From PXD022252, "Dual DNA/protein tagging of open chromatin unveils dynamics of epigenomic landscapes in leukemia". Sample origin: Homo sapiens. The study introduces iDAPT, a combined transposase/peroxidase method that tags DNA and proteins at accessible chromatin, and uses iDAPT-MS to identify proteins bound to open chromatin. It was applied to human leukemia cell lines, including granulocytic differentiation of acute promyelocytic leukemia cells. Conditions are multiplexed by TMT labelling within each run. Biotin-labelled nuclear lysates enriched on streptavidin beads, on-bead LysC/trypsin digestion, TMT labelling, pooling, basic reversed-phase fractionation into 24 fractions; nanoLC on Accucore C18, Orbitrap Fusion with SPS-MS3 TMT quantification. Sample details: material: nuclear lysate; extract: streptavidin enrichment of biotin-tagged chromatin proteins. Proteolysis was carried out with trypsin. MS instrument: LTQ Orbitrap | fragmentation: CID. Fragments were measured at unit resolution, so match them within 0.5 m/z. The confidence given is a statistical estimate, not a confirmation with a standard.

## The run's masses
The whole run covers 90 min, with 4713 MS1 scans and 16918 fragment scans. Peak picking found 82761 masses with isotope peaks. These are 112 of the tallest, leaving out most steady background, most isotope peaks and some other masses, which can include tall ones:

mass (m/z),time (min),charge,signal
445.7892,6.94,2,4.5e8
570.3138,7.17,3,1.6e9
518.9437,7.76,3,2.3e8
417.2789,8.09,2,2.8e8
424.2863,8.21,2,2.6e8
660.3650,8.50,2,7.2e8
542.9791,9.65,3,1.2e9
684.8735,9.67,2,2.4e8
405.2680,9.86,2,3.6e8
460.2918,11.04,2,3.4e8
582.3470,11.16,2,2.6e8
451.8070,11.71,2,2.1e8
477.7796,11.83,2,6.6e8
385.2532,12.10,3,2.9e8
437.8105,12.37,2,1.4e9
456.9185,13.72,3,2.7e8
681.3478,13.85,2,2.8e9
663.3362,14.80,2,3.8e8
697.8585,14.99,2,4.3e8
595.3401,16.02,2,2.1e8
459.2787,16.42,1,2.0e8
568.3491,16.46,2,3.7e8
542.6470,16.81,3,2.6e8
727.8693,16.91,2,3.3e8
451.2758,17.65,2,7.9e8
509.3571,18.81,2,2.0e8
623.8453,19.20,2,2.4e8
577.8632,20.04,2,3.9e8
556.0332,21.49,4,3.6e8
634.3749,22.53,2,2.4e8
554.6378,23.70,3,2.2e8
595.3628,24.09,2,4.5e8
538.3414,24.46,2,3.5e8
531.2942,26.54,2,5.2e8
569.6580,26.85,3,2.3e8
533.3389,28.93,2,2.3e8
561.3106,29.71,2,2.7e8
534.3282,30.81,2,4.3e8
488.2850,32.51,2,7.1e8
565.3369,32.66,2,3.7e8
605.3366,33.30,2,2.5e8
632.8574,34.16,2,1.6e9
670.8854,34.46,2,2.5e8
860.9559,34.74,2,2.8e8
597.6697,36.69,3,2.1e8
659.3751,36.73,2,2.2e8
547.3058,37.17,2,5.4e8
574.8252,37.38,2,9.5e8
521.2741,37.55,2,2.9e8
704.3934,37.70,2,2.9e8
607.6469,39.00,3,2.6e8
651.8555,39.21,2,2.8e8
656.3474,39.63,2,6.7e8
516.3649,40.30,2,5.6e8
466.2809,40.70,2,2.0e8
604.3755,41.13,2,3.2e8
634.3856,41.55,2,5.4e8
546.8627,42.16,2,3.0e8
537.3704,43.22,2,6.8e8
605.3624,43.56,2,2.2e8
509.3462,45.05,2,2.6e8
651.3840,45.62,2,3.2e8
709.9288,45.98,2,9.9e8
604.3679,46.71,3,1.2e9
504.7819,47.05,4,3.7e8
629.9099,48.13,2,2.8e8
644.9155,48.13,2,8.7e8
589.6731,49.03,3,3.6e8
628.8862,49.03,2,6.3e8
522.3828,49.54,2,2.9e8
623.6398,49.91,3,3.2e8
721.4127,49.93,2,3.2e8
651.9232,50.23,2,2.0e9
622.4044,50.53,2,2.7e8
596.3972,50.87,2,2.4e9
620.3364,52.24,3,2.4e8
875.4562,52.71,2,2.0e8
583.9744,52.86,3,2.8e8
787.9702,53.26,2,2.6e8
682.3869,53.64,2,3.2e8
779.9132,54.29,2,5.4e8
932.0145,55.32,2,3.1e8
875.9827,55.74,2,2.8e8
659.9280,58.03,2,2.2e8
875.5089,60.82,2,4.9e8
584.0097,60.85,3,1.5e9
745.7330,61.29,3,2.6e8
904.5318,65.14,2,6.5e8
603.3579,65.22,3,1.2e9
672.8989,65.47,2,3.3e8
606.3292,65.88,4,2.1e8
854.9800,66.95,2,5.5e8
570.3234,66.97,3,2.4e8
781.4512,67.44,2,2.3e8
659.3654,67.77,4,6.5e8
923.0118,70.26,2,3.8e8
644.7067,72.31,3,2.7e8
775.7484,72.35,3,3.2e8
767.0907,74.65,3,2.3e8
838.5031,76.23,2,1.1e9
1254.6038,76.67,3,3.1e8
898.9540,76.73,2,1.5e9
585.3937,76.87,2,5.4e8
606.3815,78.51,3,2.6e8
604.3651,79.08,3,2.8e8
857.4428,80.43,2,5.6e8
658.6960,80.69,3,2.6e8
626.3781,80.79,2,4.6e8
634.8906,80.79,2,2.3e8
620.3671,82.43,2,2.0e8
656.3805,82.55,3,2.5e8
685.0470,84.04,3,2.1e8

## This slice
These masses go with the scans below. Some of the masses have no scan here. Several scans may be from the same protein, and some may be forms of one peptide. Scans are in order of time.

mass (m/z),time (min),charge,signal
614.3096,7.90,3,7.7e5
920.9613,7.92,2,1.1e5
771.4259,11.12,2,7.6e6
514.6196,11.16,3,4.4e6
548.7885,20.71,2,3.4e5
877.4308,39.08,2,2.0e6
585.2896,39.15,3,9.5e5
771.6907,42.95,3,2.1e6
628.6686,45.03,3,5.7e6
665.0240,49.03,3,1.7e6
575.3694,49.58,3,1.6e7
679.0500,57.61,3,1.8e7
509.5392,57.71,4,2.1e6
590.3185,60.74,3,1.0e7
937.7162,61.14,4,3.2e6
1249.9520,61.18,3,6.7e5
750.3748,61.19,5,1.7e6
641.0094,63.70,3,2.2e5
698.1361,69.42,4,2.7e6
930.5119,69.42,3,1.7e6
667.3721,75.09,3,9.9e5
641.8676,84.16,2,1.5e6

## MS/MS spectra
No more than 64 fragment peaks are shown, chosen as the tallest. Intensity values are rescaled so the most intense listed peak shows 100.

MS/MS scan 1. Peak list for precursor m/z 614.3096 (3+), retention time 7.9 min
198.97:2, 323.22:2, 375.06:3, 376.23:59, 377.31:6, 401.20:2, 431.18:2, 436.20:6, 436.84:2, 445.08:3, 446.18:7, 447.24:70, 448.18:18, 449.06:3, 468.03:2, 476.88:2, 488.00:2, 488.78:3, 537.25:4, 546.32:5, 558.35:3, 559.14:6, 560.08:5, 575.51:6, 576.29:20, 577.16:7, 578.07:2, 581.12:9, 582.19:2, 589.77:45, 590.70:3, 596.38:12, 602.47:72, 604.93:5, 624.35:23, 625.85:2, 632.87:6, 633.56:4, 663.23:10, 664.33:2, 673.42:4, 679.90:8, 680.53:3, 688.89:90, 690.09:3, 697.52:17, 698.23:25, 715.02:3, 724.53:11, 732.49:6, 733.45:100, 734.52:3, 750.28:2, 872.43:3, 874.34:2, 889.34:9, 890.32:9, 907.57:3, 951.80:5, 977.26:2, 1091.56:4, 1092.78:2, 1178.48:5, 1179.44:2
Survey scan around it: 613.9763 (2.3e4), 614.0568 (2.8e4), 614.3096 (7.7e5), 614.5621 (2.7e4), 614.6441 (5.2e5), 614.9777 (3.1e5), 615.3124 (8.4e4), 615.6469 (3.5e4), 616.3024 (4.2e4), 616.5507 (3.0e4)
Fragment assignments:
376.23  y1
447.24  y2
576.29  y3
663.23  y4
750.28  y5
476.88  y7(2+)
673.42  b4
889.34  b6
488.78  b7(2+)
1091.56  b8
546.32  b8(2+)
1178.48  b9
589.77  b9(2+)
698.23  b11(2+)
733.45  b12(2+)
558.35  y3-18
436.20  b6-18(2+)
624.35  b10-18(2+)
688.89  b11-18(2+)
724.53  b12-18(2+)
581.12  b9-18(2+) or b9-17(2+)
377.31  y1 isotope
448.18  y2 isotope
577.16  y3 isotope
664.33  y4 isotope
1179.44  b9 isotope
Proposed peptides:
#1 (+229.16)-SIENSESDSSEAK(+229.16) (0.99)

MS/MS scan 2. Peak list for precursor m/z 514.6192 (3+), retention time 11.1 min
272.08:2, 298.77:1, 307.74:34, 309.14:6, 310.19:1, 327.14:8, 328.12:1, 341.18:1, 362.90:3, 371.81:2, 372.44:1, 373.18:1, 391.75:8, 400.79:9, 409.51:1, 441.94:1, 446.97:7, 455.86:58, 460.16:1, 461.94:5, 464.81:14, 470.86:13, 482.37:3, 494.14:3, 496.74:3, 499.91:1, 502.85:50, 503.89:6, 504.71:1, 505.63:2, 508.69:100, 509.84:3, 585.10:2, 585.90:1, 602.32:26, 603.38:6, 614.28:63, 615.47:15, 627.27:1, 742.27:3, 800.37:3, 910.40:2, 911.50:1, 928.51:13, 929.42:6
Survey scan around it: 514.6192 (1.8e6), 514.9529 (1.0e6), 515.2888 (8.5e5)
Fragment assignments:
614.28  y6
307.74  y6(2+)
742.27  y7
371.81  y7(2+)
470.86  y9(2+)
602.32  b4
800.37  b6
400.79  b6(2+)
928.51  b7
464.81  b7(2+)
391.75  b6-18(2+)
455.86  b7-18(2+)
508.69  p-18(3+)
603.38  b4 isotope
615.47  y6 isotope
929.42  b7 isotope
Proposed peptides:
#1 (+229.16)-TLGTPTQPGSTPR (0.99)

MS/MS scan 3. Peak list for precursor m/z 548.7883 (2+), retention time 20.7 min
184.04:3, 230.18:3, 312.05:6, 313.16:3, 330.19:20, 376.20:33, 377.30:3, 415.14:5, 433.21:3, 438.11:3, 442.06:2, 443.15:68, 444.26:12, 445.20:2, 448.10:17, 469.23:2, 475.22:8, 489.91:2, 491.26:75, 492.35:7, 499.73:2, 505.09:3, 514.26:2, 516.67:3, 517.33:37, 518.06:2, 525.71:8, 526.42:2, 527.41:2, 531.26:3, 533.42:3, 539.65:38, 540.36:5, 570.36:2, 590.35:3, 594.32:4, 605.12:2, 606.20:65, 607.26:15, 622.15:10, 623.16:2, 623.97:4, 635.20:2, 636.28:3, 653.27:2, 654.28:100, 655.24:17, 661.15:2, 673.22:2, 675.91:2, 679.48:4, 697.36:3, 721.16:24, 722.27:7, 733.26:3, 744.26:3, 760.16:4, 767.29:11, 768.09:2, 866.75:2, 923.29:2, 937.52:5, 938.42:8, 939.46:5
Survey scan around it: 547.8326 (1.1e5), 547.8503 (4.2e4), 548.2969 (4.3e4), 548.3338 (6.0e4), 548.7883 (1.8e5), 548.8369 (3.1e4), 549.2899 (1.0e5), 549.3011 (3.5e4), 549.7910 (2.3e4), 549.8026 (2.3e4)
Fragment assignments: none
Proposed peptides: unknown

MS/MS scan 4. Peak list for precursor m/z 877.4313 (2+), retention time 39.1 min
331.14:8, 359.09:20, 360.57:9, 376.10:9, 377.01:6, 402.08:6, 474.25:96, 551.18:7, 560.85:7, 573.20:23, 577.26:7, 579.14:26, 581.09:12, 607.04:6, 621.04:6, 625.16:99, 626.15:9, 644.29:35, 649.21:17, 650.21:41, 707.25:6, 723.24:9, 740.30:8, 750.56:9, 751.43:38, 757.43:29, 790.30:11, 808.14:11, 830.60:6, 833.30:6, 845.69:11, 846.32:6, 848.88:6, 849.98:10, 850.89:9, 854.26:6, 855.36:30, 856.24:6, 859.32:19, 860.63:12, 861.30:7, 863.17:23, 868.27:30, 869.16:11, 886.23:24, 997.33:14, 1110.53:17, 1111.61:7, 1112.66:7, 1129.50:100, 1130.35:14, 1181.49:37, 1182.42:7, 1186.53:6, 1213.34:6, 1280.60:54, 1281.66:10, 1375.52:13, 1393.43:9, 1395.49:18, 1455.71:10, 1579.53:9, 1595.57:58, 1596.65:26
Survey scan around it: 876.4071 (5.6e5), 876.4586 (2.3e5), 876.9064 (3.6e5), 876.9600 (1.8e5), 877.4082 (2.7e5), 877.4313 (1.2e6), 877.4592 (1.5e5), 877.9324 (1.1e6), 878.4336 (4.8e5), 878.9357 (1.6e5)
Fragment assignments:
625.16  y4
740.30  y5
868.27  y6
997.33  y7
1110.53  y8
1181.49  y9
1280.60  y10
1395.49  y11
359.09  b1
474.25  b2
573.20  b3
644.29  b4
757.43  b5
1129.50  b8
1579.53  b11
723.24  y5-17
1375.52  b10-18
331.14  a1
869.16  y6 isotope
1130.35  b8 isotope
1182.42  y9 isotope
1281.66  y10 isotope
Proposed peptides:
#1 (+229.16)-EDVALEQDTYWR (0.99)

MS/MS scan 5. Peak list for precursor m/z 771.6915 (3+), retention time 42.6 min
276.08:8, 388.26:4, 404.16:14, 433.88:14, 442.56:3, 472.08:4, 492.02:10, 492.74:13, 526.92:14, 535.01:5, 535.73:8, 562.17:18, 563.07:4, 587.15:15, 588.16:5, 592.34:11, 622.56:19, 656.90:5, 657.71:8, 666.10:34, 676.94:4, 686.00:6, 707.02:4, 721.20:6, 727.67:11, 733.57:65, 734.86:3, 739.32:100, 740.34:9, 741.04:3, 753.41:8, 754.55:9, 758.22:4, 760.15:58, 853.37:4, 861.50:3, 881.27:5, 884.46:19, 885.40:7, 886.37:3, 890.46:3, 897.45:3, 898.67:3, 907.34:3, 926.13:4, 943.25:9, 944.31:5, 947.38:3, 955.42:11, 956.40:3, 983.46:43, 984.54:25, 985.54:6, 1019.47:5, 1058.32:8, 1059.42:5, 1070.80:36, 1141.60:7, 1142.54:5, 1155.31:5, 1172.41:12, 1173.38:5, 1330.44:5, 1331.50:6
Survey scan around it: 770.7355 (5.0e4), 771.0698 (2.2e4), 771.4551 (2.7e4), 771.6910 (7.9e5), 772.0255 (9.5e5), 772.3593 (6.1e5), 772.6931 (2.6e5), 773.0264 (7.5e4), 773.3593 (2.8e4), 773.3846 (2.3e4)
Fragment assignments:
276.08  y2
404.16  y3
592.34  y5
943.25  y8
1058.32  y9
1172.41  y10
622.56  y11(2+)
1330.44  y12
666.10  y12(2+)
884.46  b6
983.46  b7
1141.60  b9
686.00  b11(2+)
861.50  b14(2+)
955.42  b16(2+)
1019.47  b17(2+)
758.22  y7-18
1155.31  y10-17
1331.50  y13-98
753.41  b5-18
562.17  b9-18(2+)
760.15  b12-18(2+)
587.15  y10(2+) or b3
739.32  p-98(3+)
885.40  b6 isotope
944.31  y8 isotope
984.54  b7 isotope
1059.42  y9 isotope
1142.54  b9 isotope
1173.38  y10 isotope
Proposed peptides:
#1 (+229.16)-ELDPSLVSANDS(+79.97)PSGMQTR (0.75)
#2 (+229.16)-ELDPSLVSANDSPS(+79.97)GMQTR (0.20)
These differ only in where the modification sits.

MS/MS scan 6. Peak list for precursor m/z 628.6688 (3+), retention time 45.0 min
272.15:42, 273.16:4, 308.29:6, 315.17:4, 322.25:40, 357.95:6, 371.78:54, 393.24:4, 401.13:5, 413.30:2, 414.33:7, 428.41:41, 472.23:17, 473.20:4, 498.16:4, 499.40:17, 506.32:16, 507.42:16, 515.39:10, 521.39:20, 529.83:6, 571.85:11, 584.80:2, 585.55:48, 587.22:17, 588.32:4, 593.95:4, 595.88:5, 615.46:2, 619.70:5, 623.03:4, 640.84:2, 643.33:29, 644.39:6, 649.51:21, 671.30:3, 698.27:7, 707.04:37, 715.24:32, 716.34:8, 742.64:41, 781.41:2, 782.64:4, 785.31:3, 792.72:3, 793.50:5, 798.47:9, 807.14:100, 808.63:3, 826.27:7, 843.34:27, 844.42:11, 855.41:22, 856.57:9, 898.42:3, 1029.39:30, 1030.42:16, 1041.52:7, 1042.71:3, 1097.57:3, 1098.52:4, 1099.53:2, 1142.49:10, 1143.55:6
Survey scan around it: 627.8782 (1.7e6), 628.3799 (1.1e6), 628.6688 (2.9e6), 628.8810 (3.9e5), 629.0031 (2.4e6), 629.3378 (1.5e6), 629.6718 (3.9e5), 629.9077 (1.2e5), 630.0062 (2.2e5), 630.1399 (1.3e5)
Fragment assignments:
272.15  y2
401.13  y3
472.23  y4
587.22  y5
715.24  y6
843.34  y7
1029.39  y8
515.39  y8(2+)
1142.49  y9
571.85  y9(2+)
393.24  b1
643.33  b3
322.25  b3(2+)
371.78  b4(2+)
428.41  b5(2+)
1041.52  b6
521.39  b6(2+)
585.55  b7(2+)
649.51  b8(2+)
707.04  b9(2+)
742.64  b10(2+)
807.14  b11(2+)
506.32  b2 or y8-18(2+)
855.41  b5 or b12(2+)
473.20  y4 isotope
588.32  y5 isotope
644.39  b3 isotope
716.34  y6 isotope
844.42  y7 isotope
1030.42  y8 isotope
1042.71  b6 isotope
1143.55  y9 isotope
Proposed peptides:
#1 (+229.16)-YLHVLWQQDAEPR (0.99)

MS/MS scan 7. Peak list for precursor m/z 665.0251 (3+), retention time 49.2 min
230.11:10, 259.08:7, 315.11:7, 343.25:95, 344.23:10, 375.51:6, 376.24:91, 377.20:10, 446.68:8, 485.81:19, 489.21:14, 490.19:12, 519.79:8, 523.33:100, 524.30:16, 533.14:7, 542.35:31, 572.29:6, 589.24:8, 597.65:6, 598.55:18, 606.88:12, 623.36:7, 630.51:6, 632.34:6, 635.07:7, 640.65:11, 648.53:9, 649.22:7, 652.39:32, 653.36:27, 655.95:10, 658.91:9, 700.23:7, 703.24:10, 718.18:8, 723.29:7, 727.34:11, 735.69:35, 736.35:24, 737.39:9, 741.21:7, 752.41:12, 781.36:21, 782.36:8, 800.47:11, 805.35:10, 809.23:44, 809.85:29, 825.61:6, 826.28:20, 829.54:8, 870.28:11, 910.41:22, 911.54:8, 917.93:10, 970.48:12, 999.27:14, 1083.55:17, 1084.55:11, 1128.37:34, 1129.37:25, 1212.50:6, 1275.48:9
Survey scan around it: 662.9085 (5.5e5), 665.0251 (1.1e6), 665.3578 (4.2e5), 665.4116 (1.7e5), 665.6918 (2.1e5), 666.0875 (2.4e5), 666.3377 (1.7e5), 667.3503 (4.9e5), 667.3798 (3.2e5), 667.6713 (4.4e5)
Fragment assignments:
376.24  y1
523.33  y2
652.39  y3
781.36  y4
910.41  y5
826.28  y13(2+)
343.25  b1
970.48  b8
485.81  b8(2+)
1083.55  b9
542.35  b9(2+)
1212.50  b10
606.88  b10(2+)
735.69  b12(2+)
809.23  b13(2+)
800.47  b13-18(2+)
377.20  y1 isotope
524.30  y2 isotope
911.54  y5 isotope
1084.55  b9 isotope
Proposed peptides:
#1 (+229.16)-IPGTSNNGLEEEFK(+229.16) (0.99)

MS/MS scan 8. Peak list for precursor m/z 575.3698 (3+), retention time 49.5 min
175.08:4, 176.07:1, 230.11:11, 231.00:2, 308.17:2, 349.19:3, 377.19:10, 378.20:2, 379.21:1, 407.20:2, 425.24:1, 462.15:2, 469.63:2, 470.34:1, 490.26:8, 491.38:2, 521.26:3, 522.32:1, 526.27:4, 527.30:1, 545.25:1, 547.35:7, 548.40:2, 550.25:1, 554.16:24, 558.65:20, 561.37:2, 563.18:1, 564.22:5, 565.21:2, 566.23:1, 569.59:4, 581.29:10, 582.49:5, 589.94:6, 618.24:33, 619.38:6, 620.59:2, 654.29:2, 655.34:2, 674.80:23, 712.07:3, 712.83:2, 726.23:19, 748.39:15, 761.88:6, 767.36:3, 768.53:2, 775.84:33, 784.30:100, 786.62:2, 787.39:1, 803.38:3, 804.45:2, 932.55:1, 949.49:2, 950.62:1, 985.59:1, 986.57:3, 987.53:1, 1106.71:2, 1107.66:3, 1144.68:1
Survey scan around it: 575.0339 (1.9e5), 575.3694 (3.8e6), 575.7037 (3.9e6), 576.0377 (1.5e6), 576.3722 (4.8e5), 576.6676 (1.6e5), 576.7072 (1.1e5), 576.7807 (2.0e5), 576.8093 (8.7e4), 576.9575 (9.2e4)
Fragment assignments:
175.08  y1
581.29  y5
1106.71  y8
554.16  y8(2+)
674.80  y11(2+)
377.19  b1
490.26  b2
547.35  b3
726.23  b10(2+)
775.84  b11(2+)
349.19  a1
618.24  b4 or y10(2+)
378.20  b1 isotope
491.38  b2 isotope
548.40  b3 isotope
Proposed peptides:
#1 (+229.16)-FLGAPAK(+229.16)PPLVR (0.99)

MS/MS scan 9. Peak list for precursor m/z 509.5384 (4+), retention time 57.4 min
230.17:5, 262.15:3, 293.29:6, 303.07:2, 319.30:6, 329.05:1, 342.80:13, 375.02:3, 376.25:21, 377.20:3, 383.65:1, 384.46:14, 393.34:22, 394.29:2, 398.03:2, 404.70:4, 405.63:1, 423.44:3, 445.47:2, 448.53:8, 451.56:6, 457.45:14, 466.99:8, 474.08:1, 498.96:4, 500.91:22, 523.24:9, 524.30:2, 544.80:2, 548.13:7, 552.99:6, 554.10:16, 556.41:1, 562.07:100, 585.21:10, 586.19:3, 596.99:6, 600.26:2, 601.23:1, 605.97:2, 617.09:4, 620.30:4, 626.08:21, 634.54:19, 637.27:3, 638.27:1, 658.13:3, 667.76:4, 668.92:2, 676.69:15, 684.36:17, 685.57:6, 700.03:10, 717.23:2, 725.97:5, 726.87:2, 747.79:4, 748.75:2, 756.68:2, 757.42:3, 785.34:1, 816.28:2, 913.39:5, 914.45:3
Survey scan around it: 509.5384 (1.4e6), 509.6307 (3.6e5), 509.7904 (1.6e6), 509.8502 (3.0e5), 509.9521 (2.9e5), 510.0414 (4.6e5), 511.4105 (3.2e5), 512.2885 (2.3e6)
Fragment assignments:
376.25  y1
523.24  y2
637.27  y3
562.07  y8(2+)
626.08  y9(2+)
676.69  y10(2+)
725.97  y11(2+)
585.21  b3
684.36  b4
342.80  b4(2+)
393.34  b5(2+)
913.39  b6
605.97  b9(2+)
634.54  b10(2+)
700.03  b11(2+)
620.30  y3-17
457.45  b2 or b6(2+)
377.20  y1 isotope
524.30  y2 isotope
586.19  b3 isotope
638.27  y3 isotope
914.45  b6 isotope
Proposed peptides:
#1 (+229.16)-NLQVTQPTVGMNFK(+229.16) (0.99)

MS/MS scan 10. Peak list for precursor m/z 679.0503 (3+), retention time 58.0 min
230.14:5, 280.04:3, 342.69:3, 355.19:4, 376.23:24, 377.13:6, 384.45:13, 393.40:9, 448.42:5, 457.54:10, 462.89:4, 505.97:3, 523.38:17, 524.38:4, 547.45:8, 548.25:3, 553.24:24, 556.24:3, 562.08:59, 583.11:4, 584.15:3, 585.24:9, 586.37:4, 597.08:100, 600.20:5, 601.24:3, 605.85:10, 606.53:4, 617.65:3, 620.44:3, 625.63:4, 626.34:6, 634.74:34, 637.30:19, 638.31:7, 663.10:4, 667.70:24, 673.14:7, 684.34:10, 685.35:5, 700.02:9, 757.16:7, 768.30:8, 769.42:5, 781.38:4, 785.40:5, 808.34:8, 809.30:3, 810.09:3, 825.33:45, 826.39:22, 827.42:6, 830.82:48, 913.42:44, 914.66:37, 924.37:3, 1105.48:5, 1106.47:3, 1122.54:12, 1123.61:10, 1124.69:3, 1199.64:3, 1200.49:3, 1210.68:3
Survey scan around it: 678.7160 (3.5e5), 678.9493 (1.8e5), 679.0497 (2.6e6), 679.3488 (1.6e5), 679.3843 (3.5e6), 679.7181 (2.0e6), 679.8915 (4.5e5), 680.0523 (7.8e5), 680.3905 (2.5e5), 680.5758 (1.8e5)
Same neutral mass as scan 9, in a different charge state. Recurring here: scan 9's b6, b9(2+), b10(2+), b11(2+), y1, y2, y3 and y8(2+).
Fragment assignments:
376.23  y1
523.38  y2
637.30  y3
768.30  y4
825.33  y5
924.37  y6
1122.54  y8
562.08  y8(2+)
585.24  b3
684.34  b4
785.40  b5
393.40  b5(2+)
913.42  b6
556.24  b8(2+)
1210.68  b9
605.85  b9(2+)
634.74  b10(2+)
700.02  b11(2+)
830.82  b13(2+)
808.34  y5-17
1105.48  y8-17
597.08  b9-18(2+)
553.24  y8-17(2+) or y8-18(2+)
667.70  y10-17(2+) or y10-18(2+)
377.13  y1 isotope
524.38  y2 isotope
586.37  b3 isotope
638.31  y3 isotope
685.35  b4 isotope
769.42  y4 isotope
809.30  y5-17 isotope
826.39  y5 isotope
1106.47  y8-17 isotope
1123.61  y8 isotope
Proposed peptides:
#1 (+229.16)-NLQVTQPTVGMNFK(+229.16) (0.99)

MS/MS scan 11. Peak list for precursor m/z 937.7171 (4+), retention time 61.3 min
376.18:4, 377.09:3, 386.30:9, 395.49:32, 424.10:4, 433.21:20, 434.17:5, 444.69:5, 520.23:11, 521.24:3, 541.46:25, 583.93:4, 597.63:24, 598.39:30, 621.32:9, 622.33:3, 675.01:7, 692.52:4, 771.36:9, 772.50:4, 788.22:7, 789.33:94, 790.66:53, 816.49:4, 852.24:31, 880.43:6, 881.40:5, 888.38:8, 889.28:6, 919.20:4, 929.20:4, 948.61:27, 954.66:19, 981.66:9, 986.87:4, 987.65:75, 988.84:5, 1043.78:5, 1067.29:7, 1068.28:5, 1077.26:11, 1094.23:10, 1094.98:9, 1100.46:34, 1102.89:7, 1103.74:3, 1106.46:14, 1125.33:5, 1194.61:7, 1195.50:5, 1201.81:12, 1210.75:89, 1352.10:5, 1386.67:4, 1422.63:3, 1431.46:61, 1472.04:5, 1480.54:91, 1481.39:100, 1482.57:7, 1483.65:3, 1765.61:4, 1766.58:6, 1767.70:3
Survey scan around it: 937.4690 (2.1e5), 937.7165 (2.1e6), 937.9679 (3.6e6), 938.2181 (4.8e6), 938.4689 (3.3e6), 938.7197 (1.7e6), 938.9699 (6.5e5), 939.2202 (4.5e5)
Fragment assignments:
376.18  y1
433.21  y2
520.23  y3
621.32  y4
692.52  y5
789.33  y6
395.49  y6(2+)
888.38  y7
444.69  y7(2+)
541.46  b7(2+)
1194.61  b8
597.63  b8(2+)
675.01  b10(2+)
816.49  b13(2+)
852.24  b14(2+)
880.43  b15(2+)
929.20  b16(2+)
1480.54  b27(2+)
771.36  y6-18
1201.81  b21-17(2+)
434.17  y2 isotope
521.24  y3 isotope
622.33  y4 isotope
772.50  y6-18 isotope
1195.50  b8 isotope
Proposed peptides:
#1 (+229.16)-FHTSTYDLPGPEGAGPFEASQPADSAVPATSGK(+229.16) (0.99)

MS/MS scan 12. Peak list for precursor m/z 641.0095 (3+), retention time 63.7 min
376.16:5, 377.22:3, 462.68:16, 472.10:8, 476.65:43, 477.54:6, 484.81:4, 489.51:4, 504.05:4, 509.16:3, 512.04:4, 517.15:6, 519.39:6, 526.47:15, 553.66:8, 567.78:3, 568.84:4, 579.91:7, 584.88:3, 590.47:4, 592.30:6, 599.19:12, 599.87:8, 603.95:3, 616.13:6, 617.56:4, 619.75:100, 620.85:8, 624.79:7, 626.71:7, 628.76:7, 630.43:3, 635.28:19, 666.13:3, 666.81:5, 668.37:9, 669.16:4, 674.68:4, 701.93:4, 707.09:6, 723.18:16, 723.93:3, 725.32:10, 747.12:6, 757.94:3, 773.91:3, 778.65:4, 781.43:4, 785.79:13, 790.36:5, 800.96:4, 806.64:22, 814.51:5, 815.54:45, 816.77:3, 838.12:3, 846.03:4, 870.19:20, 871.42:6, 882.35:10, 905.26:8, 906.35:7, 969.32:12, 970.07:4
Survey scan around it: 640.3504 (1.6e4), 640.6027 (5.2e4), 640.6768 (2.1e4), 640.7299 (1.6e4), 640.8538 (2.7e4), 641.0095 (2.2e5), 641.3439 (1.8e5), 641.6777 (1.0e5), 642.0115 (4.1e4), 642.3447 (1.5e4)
Fragment assignments:
666.13  y6
723.18  y7
870.19  y8
969.32  y9
725.32  y13(2+)
472.10  b2
815.54  b5
476.65  b6(2+)
526.47  b7(2+)
599.87  b8(2+)
785.79  b12-18(2+)
619.75  b9-18(2+) or b9-17(2+)
635.28  p-18(3+)
Proposed peptides:
#1 (+229.16)-IEPVFHVM(+15.99)GFSVTGR (0.99)

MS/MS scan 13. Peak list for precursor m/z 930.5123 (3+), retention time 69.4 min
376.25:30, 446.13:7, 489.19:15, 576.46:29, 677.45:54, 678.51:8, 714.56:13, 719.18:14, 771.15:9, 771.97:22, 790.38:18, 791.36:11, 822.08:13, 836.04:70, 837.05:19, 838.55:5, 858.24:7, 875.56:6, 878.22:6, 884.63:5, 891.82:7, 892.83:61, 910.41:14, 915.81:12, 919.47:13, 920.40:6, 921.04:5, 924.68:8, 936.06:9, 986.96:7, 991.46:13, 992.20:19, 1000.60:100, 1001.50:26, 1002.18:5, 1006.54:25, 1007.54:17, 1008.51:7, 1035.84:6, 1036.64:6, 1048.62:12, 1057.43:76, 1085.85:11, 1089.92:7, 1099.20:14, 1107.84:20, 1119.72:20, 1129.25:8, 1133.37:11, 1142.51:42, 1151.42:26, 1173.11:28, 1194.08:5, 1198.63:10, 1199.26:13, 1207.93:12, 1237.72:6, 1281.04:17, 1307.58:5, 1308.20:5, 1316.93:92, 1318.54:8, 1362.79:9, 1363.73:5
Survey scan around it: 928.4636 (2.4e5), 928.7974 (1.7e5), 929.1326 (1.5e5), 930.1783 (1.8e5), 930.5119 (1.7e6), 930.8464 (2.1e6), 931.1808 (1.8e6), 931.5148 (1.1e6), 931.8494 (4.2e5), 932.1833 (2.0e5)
Fragment assignments:
376.25  y1
489.19  y2
576.46  y3
677.45  y4
790.38  y5
919.47  y6
1006.54  y7
1119.72  y8
1362.79  y10
1129.25  y18(2+)
1173.11  y19(2+)
446.13  b2
719.18  b5
875.56  b6
714.56  b11(2+)
836.04  b13(2+)
892.83  b14(2+)
936.06  b15(2+)
1000.60  b16(2+)
1057.43  b17(2+)
1107.84  b18(2+)
1151.42  b19(2+)
1207.93  b20(2+)
991.46  b16-18(2+)
1198.63  b20-18(2+)
1142.51  b19-18(2+) or b19-17(2+)
924.68  p-18(3+)
678.51  y4 isotope
791.36  y5 isotope
920.40  y6 isotope
1007.54  y7 isotope
1363.73  y10 isotope
Proposed peptides:
#1 (+229.16)-SESGERPQITINEISEITSIK(+229.16) (0.99)

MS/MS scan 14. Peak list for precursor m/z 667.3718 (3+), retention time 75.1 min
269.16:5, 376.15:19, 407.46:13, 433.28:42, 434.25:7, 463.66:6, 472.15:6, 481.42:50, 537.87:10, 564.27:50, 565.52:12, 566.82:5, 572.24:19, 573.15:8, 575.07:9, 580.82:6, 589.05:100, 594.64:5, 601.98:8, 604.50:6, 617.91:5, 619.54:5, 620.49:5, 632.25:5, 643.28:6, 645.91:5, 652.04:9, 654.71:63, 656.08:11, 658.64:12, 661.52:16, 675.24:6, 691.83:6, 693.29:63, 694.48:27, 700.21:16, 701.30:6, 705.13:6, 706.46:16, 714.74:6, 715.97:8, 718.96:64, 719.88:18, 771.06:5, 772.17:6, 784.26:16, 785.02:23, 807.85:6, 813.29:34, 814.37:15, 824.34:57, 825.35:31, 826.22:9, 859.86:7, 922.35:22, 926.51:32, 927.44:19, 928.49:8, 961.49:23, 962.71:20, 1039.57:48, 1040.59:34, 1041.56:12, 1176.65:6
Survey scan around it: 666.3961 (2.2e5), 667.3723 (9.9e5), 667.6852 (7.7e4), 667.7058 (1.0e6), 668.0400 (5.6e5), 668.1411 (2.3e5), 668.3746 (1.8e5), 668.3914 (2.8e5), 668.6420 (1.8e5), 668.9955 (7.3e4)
Fragment assignments:
376.15  y1
433.28  y2
564.27  y3
693.29  y4
824.34  y5
961.49  y6
481.42  y6(2+)
537.87  y7(2+)
714.74  y10(2+)
572.24  b3
700.21  b4
926.51  b6
463.66  b6(2+)
1039.57  b7
1176.65  b8
589.05  b8(2+)
654.71  b9(2+)
718.96  b10(2+)
784.26  b11(2+)
675.24  y4-18
472.15  y6-18(2+)
813.29  b12(2+) or b5
661.52  p-18(3+)
434.25  y2 isotope
573.15  b3 isotope
694.48  y4 isotope
701.30  b4 isotope
825.35  y5 isotope
927.44  b6 isotope
1040.59  b7 isotope
Proposed peptides:
#1 (+229.16)-NIDQLLIHMEMGK(+229.16) (0.99)

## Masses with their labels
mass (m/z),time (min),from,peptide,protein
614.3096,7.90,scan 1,(+229.16)-SIENSESDSSEAK(+229.16),RIF1
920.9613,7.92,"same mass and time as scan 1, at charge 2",(+229.16)-SIENSESDSSEAK(+229.16),RIF1
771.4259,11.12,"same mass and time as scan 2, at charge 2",(+229.16)-TLGTPTQPGSTPR,NUP35
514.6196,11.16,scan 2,(+229.16)-TLGTPTQPGSTPR,NUP35
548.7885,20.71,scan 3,unknown,-
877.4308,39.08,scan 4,(+229.16)-EDVALEQDTYWR,MAP1A
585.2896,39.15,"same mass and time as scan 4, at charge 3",(+229.16)-EDVALEQDTYWR,MAP1A
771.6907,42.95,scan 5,(+229.16)-ELDPSLVSANDS(+79.97)PSGMQTR (site uncertain),RIF1
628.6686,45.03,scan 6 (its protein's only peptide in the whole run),(+229.16)-YLHVLWQQDAEPR,ANKRD54 (rests on one peptide)
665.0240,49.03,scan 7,(+229.16)-IPGTSNNGLEEEFK(+229.16),PTPRA
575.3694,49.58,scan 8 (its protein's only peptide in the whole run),(+229.16)-FLGAPAK(+229.16)PPLVR,STAT6 (rests on one peptide)
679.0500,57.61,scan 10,(+229.16)-NLQVTQPTVGMNFK(+229.16),RPS17
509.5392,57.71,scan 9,(+229.16)-NLQVTQPTVGMNFK(+229.16),RPS17
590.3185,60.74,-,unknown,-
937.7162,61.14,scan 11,(+229.16)-FHTSTYDLPGPEGAGPFEASQPADSAVPATSGK(+229.16),MAP1A
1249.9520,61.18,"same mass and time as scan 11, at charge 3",(+229.16)-FHTSTYDLPGPEGAGPFEASQPADSAVPATSGK(+229.16),MAP1A
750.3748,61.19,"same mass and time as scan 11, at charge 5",(+229.16)-FHTSTYDLPGPEGAGPFEASQPADSAVPATSGK(+229.16),MAP1A
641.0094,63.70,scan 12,(+229.16)-IEPVFHVM(+15.99)GFSVTGR,NOMO1 (or a close relative)
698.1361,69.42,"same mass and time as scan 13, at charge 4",(+229.16)-SESGERPQITINEISEITSIK(+229.16),KAT5
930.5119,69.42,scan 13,(+229.16)-SESGERPQITINEISEITSIK(+229.16),KAT5
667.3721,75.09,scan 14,(+229.16)-NIDQLLIHMEMGK(+229.16),ZFYVE16
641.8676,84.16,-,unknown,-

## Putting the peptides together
- Scans 1 and 5: 2 peptides of Telomere-associated protein RIF1 (RIF1, Q5UIP0). These scans cover residues 1548-1560 and 2150-2168 of its 2472 residues.
- Scans 4 and 11: 2 peptides of Microtubule-associated protein 1A (MAP1A, P78559). These scans cover residues 768-800 and 1687-1698 of its 2803 residues.